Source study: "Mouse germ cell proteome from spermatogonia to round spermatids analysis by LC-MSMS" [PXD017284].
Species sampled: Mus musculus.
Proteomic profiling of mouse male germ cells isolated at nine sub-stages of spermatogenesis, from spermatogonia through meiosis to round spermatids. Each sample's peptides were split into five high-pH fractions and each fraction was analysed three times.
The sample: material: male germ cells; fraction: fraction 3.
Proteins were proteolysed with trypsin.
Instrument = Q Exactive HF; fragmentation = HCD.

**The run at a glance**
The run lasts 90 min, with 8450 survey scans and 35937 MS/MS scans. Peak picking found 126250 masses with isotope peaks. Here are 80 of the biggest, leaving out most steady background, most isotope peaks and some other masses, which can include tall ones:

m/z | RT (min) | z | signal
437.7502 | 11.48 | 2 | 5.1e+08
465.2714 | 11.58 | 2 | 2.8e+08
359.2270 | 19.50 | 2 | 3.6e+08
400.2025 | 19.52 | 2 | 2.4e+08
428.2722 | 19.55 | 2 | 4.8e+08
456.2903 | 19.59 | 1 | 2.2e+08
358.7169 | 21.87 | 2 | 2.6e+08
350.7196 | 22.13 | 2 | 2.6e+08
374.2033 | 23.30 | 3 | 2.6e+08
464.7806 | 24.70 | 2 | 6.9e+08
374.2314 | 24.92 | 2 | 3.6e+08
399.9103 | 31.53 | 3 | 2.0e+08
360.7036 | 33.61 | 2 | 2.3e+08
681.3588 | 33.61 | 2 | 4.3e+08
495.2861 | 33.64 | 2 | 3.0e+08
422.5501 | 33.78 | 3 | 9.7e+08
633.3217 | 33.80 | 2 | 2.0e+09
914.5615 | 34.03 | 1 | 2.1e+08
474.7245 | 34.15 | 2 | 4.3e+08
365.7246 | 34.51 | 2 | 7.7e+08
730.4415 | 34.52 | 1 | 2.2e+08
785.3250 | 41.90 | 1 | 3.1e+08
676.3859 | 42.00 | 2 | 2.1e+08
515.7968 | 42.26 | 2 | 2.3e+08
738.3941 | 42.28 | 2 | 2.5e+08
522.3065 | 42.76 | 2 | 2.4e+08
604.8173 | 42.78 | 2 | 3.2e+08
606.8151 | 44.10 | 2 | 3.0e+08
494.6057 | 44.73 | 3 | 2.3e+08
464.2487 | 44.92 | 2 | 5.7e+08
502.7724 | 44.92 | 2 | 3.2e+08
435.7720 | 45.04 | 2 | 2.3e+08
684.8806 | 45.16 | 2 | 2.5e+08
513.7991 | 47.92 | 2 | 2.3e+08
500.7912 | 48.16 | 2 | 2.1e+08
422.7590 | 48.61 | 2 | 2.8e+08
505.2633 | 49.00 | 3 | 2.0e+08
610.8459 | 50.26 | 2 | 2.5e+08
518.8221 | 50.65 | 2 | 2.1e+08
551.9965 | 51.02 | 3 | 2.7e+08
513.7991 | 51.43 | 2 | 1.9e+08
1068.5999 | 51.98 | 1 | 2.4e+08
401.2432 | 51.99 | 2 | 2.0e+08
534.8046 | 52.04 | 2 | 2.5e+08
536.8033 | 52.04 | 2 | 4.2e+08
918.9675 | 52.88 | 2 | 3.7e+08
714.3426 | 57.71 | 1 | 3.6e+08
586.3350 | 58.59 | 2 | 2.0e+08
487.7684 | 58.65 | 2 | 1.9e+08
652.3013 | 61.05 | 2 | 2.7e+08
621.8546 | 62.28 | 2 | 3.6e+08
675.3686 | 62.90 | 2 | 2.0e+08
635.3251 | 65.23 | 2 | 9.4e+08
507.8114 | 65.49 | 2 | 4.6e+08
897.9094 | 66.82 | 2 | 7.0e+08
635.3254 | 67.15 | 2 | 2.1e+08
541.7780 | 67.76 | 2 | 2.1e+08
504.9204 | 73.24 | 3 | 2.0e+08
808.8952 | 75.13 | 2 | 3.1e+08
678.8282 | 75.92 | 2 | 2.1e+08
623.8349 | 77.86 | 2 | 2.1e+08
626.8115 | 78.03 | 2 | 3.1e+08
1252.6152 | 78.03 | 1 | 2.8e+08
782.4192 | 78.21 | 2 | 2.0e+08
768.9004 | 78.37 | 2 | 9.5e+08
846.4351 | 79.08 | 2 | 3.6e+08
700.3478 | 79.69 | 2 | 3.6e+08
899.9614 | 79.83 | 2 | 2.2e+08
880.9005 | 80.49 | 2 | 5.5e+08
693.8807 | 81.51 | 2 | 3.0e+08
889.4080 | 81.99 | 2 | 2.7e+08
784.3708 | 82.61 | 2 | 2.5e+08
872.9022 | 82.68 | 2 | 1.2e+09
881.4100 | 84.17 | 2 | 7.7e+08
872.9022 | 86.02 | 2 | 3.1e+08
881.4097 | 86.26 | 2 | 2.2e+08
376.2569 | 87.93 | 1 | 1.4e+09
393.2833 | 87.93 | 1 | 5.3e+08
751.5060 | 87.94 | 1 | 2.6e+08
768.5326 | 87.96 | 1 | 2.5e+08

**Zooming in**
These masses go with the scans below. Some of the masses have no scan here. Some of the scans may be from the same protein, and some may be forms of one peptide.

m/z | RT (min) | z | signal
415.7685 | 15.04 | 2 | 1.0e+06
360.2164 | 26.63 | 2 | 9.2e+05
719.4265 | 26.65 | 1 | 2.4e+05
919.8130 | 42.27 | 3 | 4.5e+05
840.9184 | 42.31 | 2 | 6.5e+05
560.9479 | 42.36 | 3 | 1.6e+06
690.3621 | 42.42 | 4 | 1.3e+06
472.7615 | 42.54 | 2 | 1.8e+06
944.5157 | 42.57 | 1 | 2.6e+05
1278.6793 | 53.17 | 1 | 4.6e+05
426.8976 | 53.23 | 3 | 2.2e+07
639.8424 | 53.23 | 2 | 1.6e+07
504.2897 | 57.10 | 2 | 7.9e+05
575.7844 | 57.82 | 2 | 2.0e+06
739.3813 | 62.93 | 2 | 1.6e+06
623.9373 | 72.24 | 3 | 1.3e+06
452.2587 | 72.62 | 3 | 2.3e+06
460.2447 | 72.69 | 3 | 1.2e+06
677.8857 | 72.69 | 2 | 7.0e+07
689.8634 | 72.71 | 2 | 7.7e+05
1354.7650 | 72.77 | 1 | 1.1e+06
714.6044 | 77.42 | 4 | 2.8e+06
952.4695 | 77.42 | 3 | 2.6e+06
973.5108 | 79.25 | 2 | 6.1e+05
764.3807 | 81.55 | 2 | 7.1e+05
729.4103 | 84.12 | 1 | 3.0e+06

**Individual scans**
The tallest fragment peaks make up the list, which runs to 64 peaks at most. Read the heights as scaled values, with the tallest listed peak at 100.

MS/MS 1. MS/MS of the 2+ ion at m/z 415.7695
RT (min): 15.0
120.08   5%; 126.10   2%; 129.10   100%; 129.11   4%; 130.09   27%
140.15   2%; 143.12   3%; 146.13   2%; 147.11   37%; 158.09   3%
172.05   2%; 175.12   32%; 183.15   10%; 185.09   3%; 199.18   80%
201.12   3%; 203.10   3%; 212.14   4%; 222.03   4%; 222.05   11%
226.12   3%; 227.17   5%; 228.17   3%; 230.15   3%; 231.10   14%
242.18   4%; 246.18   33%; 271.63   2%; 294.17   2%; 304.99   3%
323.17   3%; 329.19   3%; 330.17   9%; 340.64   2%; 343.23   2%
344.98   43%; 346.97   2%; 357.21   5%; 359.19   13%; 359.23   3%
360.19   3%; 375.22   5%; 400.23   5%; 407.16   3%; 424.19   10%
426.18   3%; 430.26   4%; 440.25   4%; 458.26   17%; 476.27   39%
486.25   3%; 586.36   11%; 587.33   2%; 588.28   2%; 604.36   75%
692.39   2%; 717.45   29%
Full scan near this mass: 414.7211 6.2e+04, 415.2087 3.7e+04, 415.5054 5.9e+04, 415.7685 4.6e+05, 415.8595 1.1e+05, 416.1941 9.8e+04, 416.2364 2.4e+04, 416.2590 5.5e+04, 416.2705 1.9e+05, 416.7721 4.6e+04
Best candidate: IIKTEVK (99%)
What each peak is:
  129.10 y(1)-H2O
  130.09 y(1)-NH3
  147.11 y(1)
  199.18 a(2)
  203.10 int. TE-CO
  212.14 int. KT-H2O
  227.17 b(2)
  228.17 y(2)-H2O
  230.15 int. KT
  231.10 int. TE
  242.18 int. IK
  246.18 y(2)
  294.17 y(5)-NH3(2+)
  330.17 int. TEV
  357.21 y(3)-H2O
  359.19 int. KTE
  375.22 y(3)
  458.26 y(4)-H2O
  476.27 y(4)
  586.36 y(5)-H2O
  587.33 y(5)-NH3
  604.36 y(5)
  717.45 y(6)

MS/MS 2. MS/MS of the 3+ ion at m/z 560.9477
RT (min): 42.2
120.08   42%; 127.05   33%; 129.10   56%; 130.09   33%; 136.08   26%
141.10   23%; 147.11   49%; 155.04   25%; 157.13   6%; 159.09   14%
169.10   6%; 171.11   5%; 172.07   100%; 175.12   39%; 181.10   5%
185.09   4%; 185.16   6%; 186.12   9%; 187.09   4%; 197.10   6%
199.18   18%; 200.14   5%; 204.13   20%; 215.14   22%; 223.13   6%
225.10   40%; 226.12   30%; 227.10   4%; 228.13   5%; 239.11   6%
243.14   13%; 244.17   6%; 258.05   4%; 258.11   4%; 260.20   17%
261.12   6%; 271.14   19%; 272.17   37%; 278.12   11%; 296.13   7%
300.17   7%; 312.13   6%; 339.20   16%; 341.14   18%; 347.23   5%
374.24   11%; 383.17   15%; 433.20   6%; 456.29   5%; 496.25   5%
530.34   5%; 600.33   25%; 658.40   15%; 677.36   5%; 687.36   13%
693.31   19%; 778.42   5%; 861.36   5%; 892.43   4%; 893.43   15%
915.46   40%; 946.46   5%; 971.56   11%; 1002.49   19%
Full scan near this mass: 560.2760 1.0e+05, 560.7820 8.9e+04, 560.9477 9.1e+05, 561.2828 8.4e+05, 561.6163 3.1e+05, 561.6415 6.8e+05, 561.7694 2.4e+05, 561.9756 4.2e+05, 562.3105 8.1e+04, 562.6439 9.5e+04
Best candidate: GNVLASHSPMSPENIK (99%)
What each peak is:
  129.10 y(1)-H2O
  130.09 y(1)-NH3
  147.11 y(1)
  155.04 b(2)-NH3
  172.07 b(2)
  243.14 a(3)
  260.20 y(2)
  271.14 b(3)
  278.12 int. ASH-H2O
  296.13 int. ASH
  312.13 int. SHS
  341.14 int. PEN
  374.24 y(3)
  383.17 int. ASHS
  600.33 y(5)
  687.36 y(6)
  915.46 y(8)
  1002.49 y(9)

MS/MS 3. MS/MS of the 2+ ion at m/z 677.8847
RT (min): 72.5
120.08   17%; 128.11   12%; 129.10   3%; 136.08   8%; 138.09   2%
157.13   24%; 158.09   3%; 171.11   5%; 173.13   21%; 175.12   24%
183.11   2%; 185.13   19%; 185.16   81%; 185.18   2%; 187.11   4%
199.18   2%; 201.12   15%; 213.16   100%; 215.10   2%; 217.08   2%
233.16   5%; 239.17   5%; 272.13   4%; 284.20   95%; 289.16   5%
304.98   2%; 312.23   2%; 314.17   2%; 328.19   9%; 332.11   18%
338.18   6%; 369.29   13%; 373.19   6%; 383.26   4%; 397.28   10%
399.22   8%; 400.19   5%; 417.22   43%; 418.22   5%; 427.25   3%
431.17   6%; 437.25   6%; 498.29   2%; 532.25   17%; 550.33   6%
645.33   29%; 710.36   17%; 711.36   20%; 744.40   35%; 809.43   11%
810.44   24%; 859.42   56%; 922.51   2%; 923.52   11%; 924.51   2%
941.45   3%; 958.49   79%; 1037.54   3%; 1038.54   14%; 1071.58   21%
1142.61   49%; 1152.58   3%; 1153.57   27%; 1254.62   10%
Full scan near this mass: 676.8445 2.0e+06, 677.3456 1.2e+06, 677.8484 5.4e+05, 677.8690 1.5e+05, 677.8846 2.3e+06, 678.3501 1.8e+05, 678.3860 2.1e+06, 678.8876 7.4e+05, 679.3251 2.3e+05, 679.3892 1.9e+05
Best candidate: LVAIVDVIDQNR (99%)
What each peak is:
  157.13 int. AI-CO
  158.09 y(1)-NH3
  171.11 int. VA
  175.12 y(1)
  185.13 int. AI
  185.16 a(2)
  187.11 int. VD-CO
  213.16 b(2)
  215.10 int. VD
  272.13 y(2)-NH3
  284.20 b(3)
  289.16 y(2)
  314.17 int. VDV
  328.19 int. IVD
  369.29 a(4)
  383.26 int. VAIV
  397.28 b(4)
  399.22 int. AIVD
  400.19 y(3)-NH3
  417.22 y(3)
  427.25 int. IVDV
  532.25 y(4)
  645.33 y(5)
  744.40 y(6)
  859.42 y(7)
  958.49 y(8)
  1071.58 y(9)
  1142.61 y(10)

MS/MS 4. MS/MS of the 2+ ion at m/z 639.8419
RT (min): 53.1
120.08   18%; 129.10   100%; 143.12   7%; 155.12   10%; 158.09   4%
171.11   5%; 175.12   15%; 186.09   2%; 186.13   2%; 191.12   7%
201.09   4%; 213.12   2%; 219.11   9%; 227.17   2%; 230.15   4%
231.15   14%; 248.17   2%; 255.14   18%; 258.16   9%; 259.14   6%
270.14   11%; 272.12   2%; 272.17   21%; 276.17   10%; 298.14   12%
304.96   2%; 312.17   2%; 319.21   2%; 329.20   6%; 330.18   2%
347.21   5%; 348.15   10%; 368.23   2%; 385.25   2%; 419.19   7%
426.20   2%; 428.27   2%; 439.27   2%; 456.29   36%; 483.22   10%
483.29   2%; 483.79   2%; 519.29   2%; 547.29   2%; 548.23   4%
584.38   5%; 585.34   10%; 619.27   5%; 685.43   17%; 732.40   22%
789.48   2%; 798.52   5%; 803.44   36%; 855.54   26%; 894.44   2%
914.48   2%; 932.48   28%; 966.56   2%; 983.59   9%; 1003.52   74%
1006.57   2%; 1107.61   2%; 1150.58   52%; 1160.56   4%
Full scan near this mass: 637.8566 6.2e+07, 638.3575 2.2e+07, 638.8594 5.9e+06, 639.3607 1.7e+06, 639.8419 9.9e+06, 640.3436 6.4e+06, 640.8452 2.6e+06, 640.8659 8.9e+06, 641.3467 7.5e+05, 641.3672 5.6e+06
Best candidate: KFAEAFEAIPR (99%)
What each peak is:
  120.08 immonium F
  158.09 y(1)-NH3
  175.12 y(1)
  191.12 int. FA-CO
  201.09 int. AE
  219.11 int. FA
  248.17 a(2)
  255.14 y(2)-NH3
  258.16 b(2)-H2O
  259.14 b(2)-NH3
  272.12 int. AEA
  272.17 y(2)
  276.17 b(2)
  319.21 a(3)
  329.20 b(3)-H2O
  330.18 b(3)-NH3
  347.21 b(3)
  348.15 int. FAE
  368.23 y(3)-NH3
  385.25 y(3)
  419.19 int. FAEA
  439.27 y(4)-NH3
  456.29 y(4)
  519.29 a(5)
  547.29 b(5)
  585.34 y(5)
  732.40 y(6)
  803.44 y(7)
  894.44 b(8)
  914.48 y(8)-H2O
  932.48 y(8)
  1003.52 y(9)
  1150.58 y(10)

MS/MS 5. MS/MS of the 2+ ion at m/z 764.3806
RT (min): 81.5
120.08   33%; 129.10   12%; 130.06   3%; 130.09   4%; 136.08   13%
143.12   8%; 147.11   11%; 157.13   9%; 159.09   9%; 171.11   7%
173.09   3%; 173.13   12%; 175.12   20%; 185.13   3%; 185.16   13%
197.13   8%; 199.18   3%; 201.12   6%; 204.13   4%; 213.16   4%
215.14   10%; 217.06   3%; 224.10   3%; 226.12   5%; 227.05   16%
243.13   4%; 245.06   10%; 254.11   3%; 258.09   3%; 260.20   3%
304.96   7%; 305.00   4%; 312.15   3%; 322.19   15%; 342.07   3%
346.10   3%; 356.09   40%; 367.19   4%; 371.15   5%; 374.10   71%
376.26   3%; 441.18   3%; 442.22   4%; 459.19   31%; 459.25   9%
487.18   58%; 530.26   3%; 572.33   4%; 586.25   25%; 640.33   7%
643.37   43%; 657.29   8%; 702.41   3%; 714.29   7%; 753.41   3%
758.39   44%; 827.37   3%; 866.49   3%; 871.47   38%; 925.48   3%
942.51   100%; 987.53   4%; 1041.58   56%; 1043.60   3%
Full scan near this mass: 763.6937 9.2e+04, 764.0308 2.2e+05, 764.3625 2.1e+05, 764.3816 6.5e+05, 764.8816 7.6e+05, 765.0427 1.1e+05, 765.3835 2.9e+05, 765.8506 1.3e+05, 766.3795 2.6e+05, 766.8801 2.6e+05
Best candidate: C[+39.9949]TEIVAIDALHFR (75%)
What each peak is:
  120.08 immonium F
  143.12 int. VA-CO
  157.13 int. AI-CO
  171.11 int. VA
  175.12 y(1)
  185.13 int. AI
  185.16 int. IV-CO
  213.16 int. IV
  215.14 int. EI-CO
  217.06 a(2)
  227.05 b(2)-H2O
  243.13 int. EI
  245.06 b(2)
  322.19 y(2)
  346.10 a(3)
  356.09 b(3)-H2O
  374.10 b(3)
  442.22 y(3)-NH3
  459.19 a(4)
  459.25 y(3)
  487.18 b(4)
  572.33 y(4)
  586.25 b(5)
  643.37 y(5)
  657.29 b(6)
  758.39 y(6)
  871.47 y(7)
  925.48 y(8)-NH3
  942.51 y(8)
  1041.58 y(9)

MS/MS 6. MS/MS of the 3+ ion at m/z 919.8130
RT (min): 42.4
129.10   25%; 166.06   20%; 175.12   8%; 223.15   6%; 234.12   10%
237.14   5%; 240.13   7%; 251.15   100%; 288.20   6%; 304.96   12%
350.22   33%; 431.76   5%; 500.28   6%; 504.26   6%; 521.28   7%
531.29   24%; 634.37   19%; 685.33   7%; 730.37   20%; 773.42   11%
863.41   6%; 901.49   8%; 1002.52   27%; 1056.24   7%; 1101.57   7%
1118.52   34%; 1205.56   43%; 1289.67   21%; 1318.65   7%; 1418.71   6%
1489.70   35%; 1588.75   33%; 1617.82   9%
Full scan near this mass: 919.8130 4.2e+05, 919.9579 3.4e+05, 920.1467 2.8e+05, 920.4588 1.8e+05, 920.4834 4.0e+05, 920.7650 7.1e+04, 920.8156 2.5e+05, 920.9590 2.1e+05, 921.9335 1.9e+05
Best candidate: KQSGVTEPTVLAQETSVTQGGKPTASR (90%)
What each peak is:
  175.12 y(1)
  240.13 b(2)-NH3
  500.28 b(5)
  531.29 y(5)
  730.37 b(7)
  773.42 y(8)
  901.49 y(9)
  1002.52 y(10)
  1289.67 y(13)
  1418.71 y(14)
  1617.82 y(16)

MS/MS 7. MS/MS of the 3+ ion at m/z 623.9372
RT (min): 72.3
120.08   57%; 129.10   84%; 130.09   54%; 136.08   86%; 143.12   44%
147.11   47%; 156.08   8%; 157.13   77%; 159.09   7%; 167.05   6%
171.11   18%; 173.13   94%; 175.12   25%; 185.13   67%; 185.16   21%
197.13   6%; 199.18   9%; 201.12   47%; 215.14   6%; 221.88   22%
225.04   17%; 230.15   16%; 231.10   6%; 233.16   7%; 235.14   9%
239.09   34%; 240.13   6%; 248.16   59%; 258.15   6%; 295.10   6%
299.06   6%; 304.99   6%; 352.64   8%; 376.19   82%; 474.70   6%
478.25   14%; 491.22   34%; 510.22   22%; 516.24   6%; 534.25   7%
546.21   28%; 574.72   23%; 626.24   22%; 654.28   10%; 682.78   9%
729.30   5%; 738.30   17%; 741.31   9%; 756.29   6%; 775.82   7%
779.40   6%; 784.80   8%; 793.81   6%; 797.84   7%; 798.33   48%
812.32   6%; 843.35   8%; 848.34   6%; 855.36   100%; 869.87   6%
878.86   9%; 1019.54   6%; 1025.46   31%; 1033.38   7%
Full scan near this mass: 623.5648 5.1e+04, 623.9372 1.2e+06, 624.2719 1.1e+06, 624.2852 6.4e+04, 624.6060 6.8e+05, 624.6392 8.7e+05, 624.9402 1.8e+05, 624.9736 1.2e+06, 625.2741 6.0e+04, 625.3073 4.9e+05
Best candidate: IAVYSC[+57.0215]PFDGMITETK and a calcium ion in place of two protons (+37.947 Da), position not fixed by the fragments (40%)
What each peak is:
  120.08 immonium F
  129.10 y(1)-H2O
  130.09 y(1)-NH3
  136.08 immonium Y
  147.11 y(1)
  157.13 a(2)
  185.13 b(2)
  230.15 y(2)-H2O
  248.16 y(2)
  478.25 y(4)
  779.40 y(7)
  784.80 y(13)-H2O(2+)
  793.81 y(13)(2+)
  843.35 y(14)(2+)
  869.87 y(15)-H2O(2+)
  878.86 y(15)(2+)

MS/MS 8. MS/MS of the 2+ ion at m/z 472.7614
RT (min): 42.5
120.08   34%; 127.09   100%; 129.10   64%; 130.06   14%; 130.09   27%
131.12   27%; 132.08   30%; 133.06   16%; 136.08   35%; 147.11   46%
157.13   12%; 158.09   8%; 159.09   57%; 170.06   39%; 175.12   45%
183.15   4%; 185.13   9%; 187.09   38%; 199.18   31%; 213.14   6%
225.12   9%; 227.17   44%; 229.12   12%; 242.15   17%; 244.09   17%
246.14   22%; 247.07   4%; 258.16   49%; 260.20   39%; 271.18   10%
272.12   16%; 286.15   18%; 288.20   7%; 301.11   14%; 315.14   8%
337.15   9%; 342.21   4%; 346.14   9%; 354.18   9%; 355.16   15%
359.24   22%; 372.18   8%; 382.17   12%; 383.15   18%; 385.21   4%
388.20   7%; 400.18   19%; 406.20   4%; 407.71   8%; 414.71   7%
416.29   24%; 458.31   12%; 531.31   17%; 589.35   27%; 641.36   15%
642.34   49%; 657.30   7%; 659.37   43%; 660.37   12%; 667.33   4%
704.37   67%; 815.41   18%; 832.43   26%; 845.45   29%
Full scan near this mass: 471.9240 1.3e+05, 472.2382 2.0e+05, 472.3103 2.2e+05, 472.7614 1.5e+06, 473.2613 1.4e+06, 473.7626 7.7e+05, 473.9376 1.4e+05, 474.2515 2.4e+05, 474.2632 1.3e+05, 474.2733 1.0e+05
Best candidate: VWQDGVLK (99%)
What each peak is:
  129.10 y(1)-H2O
  130.09 y(1)-NH3
  147.11 y(1)
  159.09 immonium W
  258.16 a(2)
  260.20 y(2)
  272.12 int. DGV
  286.15 b(2)
  301.11 int. QDG
  385.21 int. DGVL
  400.18 int. QDGV
  414.71 y(7)-NH3(2+)
  416.29 y(4)
  531.31 y(5)
  641.36 y(6)-H2O
  642.34 y(6)-NH3
  659.37 y(6)
  845.45 y(7)

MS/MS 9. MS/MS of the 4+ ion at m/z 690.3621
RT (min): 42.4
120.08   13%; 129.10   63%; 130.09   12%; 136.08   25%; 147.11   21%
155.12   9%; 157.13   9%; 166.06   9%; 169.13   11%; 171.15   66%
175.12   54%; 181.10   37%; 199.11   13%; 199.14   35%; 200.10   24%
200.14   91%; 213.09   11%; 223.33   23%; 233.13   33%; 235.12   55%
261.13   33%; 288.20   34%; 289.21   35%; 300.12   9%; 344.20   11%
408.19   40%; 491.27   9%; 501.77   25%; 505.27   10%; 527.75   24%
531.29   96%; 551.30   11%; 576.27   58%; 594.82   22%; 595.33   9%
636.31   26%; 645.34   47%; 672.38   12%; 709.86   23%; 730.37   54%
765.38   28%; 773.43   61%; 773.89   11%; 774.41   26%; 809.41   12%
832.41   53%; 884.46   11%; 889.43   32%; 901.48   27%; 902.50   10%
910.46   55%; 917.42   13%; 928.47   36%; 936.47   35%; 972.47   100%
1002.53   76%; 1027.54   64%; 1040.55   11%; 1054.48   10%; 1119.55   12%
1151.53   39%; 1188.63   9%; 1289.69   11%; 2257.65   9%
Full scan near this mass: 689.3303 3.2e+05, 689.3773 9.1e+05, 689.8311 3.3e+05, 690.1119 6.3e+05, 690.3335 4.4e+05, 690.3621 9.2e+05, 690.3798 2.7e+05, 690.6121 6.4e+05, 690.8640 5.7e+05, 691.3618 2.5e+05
Best candidate: KQSGVTEPTVLAQETSVTQGGKPTASR picked at isotope +1 (99%)
What each peak is:
  120.08 b(2)-H2O(2+)
  175.12 y(1)
  501.77 y(10)(2+)
  505.27 b(10)-H2O(2+)
  531.29 y(5)
  594.82 y(12)(2+)
  645.34 y(13)(2+)
  709.86 y(14)(2+)
  730.37 b(7)
  765.38 y(15)-NH3(2+)
  773.43 y(8)
  773.89 y(15)(2+)
  809.41 y(16)(2+)
  884.46 y(9)-NH3
  901.48 y(9)
  910.46 b(9)-H2O
  928.47 b(9)
  1002.53 y(10)
  1027.54 b(10)
  1188.63 y(12)

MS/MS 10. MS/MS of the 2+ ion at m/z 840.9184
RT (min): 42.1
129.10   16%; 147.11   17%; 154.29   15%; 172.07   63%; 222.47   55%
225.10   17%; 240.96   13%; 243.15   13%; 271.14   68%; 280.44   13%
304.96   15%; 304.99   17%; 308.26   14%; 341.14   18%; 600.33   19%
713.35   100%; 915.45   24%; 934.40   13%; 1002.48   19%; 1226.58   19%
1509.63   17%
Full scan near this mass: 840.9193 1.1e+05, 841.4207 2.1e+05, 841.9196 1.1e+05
Same neutral mass as scan 2, in a different charge state and at about the same time. Shared peaks include that scan's b(2), b(3), y(1), y(5), y(8) and y(9).
Best candidate: GNVLASHSPMSPENIK (90%)
What each peak is:
  129.10 y(1)-H2O
  147.11 y(1)
  172.07 b(2)
  243.15 a(3)
  271.14 b(3)
  341.14 int. PEN
  600.33 y(5)
  915.45 y(8)
  1002.48 y(9)
  1226.58 y(11)

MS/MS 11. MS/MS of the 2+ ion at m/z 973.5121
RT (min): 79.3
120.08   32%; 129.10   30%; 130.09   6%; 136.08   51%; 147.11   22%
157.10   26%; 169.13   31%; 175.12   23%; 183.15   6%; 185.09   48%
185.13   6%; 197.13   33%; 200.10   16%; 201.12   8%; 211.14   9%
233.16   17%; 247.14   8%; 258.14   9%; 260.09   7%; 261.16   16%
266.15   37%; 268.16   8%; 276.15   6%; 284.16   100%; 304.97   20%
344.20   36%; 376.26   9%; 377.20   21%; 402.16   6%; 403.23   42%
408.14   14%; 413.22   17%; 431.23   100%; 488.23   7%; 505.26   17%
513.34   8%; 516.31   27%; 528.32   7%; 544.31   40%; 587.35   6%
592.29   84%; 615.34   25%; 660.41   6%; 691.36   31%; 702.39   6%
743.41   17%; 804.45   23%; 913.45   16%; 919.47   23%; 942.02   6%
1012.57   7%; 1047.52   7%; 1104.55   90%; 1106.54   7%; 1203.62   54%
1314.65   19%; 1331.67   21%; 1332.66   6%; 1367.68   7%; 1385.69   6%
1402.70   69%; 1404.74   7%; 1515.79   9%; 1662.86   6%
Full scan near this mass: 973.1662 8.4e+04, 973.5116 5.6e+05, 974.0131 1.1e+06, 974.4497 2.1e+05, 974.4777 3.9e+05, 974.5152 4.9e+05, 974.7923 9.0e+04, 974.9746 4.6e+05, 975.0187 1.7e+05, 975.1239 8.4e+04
Best candidate: SPVFIAQVGQDLVSQTEK (99%)
What each peak is:
  120.08 immonium F
  129.10 y(1)-H2O
  130.09 y(1)-NH3
  147.11 y(1)
  157.10 a(2)
  169.13 int. PV-CO
  185.09 b(2)
  185.13 int. IA
  197.13 int. PV
  200.10 int. AQ
  233.16 int. FI-CO
  247.14 int. VF
  258.14 y(2)-H2O
  261.16 int. FI
  266.15 b(3)-H2O
  276.15 y(2)
  284.16 b(3)
  344.20 int. PVF
  377.20 y(3)
  403.23 a(4)
  413.22 b(4)-H2O
  431.23 b(4)
  488.23 y(4)-NH3
  505.26 y(4)
  516.31 a(5)
  528.32 int. PVFIA
  544.31 b(5)
  587.35 a(6)
  592.29 y(5)
  615.34 b(6)
  691.36 y(6)
  743.41 b(7)
  804.45 y(7)
  919.47 y(8)
  1047.52 y(9)
  1104.55 y(10)
  1203.62 y(11)
  1314.65 y(12)-NH3
  1331.67 y(12)
  1385.69 y(13)-NH3
  1402.70 y(13)
  1515.79 y(14)
  1662.86 y(15)

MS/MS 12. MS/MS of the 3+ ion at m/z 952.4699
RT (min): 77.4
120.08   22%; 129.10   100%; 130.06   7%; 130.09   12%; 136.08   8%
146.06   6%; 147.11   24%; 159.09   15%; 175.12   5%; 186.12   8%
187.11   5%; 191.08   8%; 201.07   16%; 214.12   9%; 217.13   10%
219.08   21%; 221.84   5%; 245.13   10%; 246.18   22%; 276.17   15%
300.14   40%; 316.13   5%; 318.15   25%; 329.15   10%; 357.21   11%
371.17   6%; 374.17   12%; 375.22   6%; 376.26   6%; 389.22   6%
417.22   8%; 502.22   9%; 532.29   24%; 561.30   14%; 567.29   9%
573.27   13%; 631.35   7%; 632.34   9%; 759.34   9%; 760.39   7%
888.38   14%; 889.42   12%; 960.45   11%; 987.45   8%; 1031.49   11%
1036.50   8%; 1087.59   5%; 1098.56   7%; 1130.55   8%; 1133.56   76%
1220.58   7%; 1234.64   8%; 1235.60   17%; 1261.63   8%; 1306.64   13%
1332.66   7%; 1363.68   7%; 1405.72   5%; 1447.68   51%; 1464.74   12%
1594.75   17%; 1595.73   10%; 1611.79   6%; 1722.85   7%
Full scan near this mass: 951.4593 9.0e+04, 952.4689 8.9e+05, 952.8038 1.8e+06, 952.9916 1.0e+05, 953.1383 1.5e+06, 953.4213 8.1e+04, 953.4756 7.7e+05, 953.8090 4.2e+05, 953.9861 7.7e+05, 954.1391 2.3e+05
Best candidate: MSVVAPVREEYADFKPFEQAWEVK (99%)
What each peak is:
  120.08 immonium F
  129.10 y(1)-H2O
  130.09 y(1)-NH3
  136.08 immonium Y
  147.11 y(1)
  159.09 immonium W
  187.11 int. SV
  191.08 a(2)
  201.07 b(2)-H2O
  217.13 int. PF-CO
  219.08 b(2)
  245.13 int. PF
  246.18 y(2)
  276.17 int. FK
  300.14 b(3)-H2O
  316.13 int. WE
  318.15 b(3)
  329.15 int. EQA
  357.21 y(3)-H2O
  374.17 int. PFE
  375.22 y(3)
  389.22 a(4)
  417.22 b(4)
  561.30 y(4)
  567.29 y(9)(2+)
  573.27 int. PFEQA
  632.34 y(5)
  1036.50 y(8)
  1098.56 b(10)
  1133.56 y(9)
  1261.63 b(11)
  1332.66 b(12)
  1447.68 b(13)
  1594.75 b(14)
  1722.85 b(15)

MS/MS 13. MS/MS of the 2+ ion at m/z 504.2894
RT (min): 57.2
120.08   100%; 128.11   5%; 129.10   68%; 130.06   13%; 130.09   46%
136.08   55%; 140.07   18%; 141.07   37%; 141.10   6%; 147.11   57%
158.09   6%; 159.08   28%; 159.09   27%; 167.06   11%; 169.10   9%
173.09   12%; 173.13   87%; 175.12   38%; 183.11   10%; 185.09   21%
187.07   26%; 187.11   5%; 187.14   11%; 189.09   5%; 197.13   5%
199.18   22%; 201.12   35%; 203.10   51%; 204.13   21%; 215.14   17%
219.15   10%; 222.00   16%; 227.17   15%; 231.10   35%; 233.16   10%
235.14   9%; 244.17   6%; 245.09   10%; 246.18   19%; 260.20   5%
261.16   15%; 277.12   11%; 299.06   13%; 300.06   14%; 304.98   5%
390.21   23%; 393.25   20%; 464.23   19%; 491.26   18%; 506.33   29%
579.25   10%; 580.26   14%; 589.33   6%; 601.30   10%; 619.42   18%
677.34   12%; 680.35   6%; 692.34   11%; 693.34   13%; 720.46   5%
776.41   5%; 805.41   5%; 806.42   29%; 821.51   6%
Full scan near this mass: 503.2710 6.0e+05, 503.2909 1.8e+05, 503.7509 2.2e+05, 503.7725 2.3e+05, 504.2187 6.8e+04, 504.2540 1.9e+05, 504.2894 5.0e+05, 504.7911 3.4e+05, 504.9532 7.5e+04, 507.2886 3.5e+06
Best candidate: ADTTILFVK (99%)
What each peak is:
  120.08 immonium F
  129.10 y(1)-H2O
  130.09 y(1)-NH3
  147.11 y(1)
  159.08 a(2)
  187.07 b(2)
  246.18 y(2)
  393.25 y(3)
  506.33 y(4)
  619.42 y(5)
  720.46 y(6)
  821.51 y(7)

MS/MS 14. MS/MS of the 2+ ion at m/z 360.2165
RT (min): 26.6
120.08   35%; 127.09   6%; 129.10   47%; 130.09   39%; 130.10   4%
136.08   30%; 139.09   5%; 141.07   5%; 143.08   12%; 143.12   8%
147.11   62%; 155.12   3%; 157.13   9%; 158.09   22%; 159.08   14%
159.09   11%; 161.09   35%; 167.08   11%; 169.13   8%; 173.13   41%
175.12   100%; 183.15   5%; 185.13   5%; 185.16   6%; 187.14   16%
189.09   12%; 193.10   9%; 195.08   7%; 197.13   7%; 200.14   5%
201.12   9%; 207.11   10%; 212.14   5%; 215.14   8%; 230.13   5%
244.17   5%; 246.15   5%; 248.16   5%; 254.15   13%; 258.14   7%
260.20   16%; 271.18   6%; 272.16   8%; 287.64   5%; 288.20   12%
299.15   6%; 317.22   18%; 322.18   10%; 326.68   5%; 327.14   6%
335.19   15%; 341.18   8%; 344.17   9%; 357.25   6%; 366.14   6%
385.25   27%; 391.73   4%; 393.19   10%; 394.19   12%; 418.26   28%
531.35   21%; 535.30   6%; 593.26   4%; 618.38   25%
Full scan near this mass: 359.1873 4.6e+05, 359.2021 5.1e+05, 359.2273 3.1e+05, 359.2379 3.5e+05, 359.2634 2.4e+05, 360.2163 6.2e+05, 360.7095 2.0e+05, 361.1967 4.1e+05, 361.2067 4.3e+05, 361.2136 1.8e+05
Best candidate: TSLTGLK (99%)
What each peak is:
  129.10 y(1)-H2O
  130.09 y(1)-NH3
  147.11 y(1)
  161.09 a(2)
  189.09 b(2)
  201.12 y(4)-NH3(2+)
  254.15 int. LTG-H2O
  260.20 y(2)
  272.16 int. LTG
  317.22 y(3)
  418.26 y(4)
  531.35 y(5)
  618.38 y(6)

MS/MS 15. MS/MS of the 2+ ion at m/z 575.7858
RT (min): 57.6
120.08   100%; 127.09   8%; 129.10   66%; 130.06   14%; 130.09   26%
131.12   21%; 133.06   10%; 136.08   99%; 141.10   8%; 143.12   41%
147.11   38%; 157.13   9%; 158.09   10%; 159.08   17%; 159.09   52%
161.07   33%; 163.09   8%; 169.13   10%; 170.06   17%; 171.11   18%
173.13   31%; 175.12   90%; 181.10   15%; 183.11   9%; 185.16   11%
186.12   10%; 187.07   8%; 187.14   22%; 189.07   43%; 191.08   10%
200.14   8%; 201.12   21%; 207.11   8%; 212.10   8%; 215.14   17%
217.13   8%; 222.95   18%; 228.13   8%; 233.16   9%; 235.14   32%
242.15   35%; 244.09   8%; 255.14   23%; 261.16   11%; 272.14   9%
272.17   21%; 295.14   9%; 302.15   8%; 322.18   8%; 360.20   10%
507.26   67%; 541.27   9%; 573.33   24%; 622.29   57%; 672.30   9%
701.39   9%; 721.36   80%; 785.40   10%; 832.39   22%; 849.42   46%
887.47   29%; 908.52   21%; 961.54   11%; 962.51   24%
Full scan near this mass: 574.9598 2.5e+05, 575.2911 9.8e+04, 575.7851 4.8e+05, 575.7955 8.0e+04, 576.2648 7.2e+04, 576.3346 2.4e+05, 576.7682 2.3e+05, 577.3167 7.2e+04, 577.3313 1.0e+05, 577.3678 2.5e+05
Best candidate: GMLQVDFANR (99%)
What each peak is:
  120.08 immonium F
  158.09 y(1)-NH3
  161.07 a(2)
  175.12 y(1)
  189.07 b(2)
  272.14 y(2)-NH3
  302.15 b(3)
  360.20 y(3)
  507.26 y(4)
  622.29 y(5)
  721.36 y(6)
  832.39 y(7)-NH3
  849.42 y(7)
  962.51 y(8)

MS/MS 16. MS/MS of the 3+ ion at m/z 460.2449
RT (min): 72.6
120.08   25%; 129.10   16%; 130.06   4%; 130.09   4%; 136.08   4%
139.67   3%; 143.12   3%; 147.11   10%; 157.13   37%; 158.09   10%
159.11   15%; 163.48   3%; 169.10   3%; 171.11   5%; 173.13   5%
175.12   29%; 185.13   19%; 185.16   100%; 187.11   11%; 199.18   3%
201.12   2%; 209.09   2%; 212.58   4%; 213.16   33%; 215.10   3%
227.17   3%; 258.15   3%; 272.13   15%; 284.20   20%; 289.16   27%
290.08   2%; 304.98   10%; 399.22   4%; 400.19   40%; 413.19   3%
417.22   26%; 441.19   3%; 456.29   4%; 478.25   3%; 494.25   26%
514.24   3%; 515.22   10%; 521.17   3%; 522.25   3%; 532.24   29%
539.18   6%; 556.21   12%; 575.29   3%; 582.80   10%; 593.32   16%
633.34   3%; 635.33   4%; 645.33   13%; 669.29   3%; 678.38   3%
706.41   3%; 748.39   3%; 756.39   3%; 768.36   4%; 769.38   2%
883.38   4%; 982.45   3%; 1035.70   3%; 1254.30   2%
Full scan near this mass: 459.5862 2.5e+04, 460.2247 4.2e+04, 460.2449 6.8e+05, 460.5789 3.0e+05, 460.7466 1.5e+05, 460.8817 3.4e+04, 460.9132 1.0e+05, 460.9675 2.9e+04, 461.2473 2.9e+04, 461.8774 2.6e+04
Against scan 3, the neutral mass is about 23.96 Da heavier. The peaks in common include that scan's b(2), b(3), y(1), y(2) and y(3). Moved by the same mass: that scan's y(4) to 556.21, y(5) to 669.29, y(6) to 768.36, y(7) to 883.38, y(8) to 982.45.
Best candidate: LVAIVDVIDQNR plus an aluminium ion in place of three protons (+23.958 Da), site not determined (90%)
What each peak is:
  143.12 int. VA-CO
  157.13 int. AI-CO
  158.09 y(1)-NH3
  171.11 int. VA
  175.12 y(1)
  185.13 int. AI
  185.16 a(2)
  187.11 int. VD-CO
  213.16 b(2)
  215.10 int. VD
  272.13 y(2)-NH3
  284.20 b(3)
  289.16 y(2)
  400.19 y(3)-NH3
  417.22 y(3)
  539.18 y(4)-NH3
  556.21 y(4)
  669.29 y(5)
  768.36 y(6)
  883.38 y(7)
  982.45 y(8)

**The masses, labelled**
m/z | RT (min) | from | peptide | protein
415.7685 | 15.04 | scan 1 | IIKTEVK | Rpl14
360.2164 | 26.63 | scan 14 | TSLTGLK | Cep68
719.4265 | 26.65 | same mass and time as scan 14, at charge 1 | TSLTGLK | Cep68
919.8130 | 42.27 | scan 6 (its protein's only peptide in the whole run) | KQSGVTEPTVLAQETSVTQGGKPTASR | Predicted gene, 17266 (A0A494BAC1) (rests on one peptide)
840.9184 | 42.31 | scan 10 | GNVLASHSPMSPENIK | Dock3
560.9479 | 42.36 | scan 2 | GNVLASHSPMSPENIK | Dock3
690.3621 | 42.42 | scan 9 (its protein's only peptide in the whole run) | KQSGVTEPTVLAQETSVTQGGKPTASR picked at isotope +1 | Predicted gene, 17266 (A0A494BAC1) (rests on one peptide)
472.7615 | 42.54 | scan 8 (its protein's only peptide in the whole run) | VWQDGVLK | Zgrf1 (rests on one peptide)
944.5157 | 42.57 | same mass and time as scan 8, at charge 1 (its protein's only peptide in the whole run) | VWQDGVLK | Zgrf1 (rests on one peptide)
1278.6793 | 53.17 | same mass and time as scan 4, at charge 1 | KFAEAFEAIPR | Cct8
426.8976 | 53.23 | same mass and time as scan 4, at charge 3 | KFAEAFEAIPR | Cct8
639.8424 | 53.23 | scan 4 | KFAEAFEAIPR | Cct8
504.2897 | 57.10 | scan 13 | ADTTILFVK | Ssr1
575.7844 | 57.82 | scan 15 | GMLQVDFANR | Parg
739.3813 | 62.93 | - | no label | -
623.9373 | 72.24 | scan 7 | IAVYSC[+57.0215]PFDGMITETK with a calcium ion in place of two protons (+37.947 Da); the site is not settled (only a guess) | Cct8, if the peptide is right
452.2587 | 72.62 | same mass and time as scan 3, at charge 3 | LVAIVDVIDQNR | Rpl14
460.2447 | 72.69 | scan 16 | LVAIVDVIDQNR plus an aluminium ion in place of three protons (+23.958 Da), site not determined | Rpl14
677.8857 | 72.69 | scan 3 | LVAIVDVIDQNR | Rpl14
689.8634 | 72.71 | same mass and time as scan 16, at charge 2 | LVAIVDVIDQNR plus an aluminium ion in place of three protons (+23.958 Da), site not determined | Rpl14
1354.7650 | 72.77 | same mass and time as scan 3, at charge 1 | LVAIVDVIDQNR | Rpl14
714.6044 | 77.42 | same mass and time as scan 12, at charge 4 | MSVVAPVREEYADFKPFEQAWEVK | Rtn4
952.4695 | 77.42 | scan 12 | MSVVAPVREEYADFKPFEQAWEVK | Rtn4
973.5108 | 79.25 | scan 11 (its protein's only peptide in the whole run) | SPVFIAQVGQDLVSQTEK | Grk5 (rests on one peptide)
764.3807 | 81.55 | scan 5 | C[+39.9949]TEIVAIDALHFR (uncertain) | Parg, if the peptide is right
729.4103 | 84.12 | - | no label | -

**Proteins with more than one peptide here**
- Scans 1, 3 and 16: 2 peptides of Large ribosomal subunit protein eL14 (Rpl14, Q9CR57). These scans cover residues 24-35 and 122-128 of its 217 residues.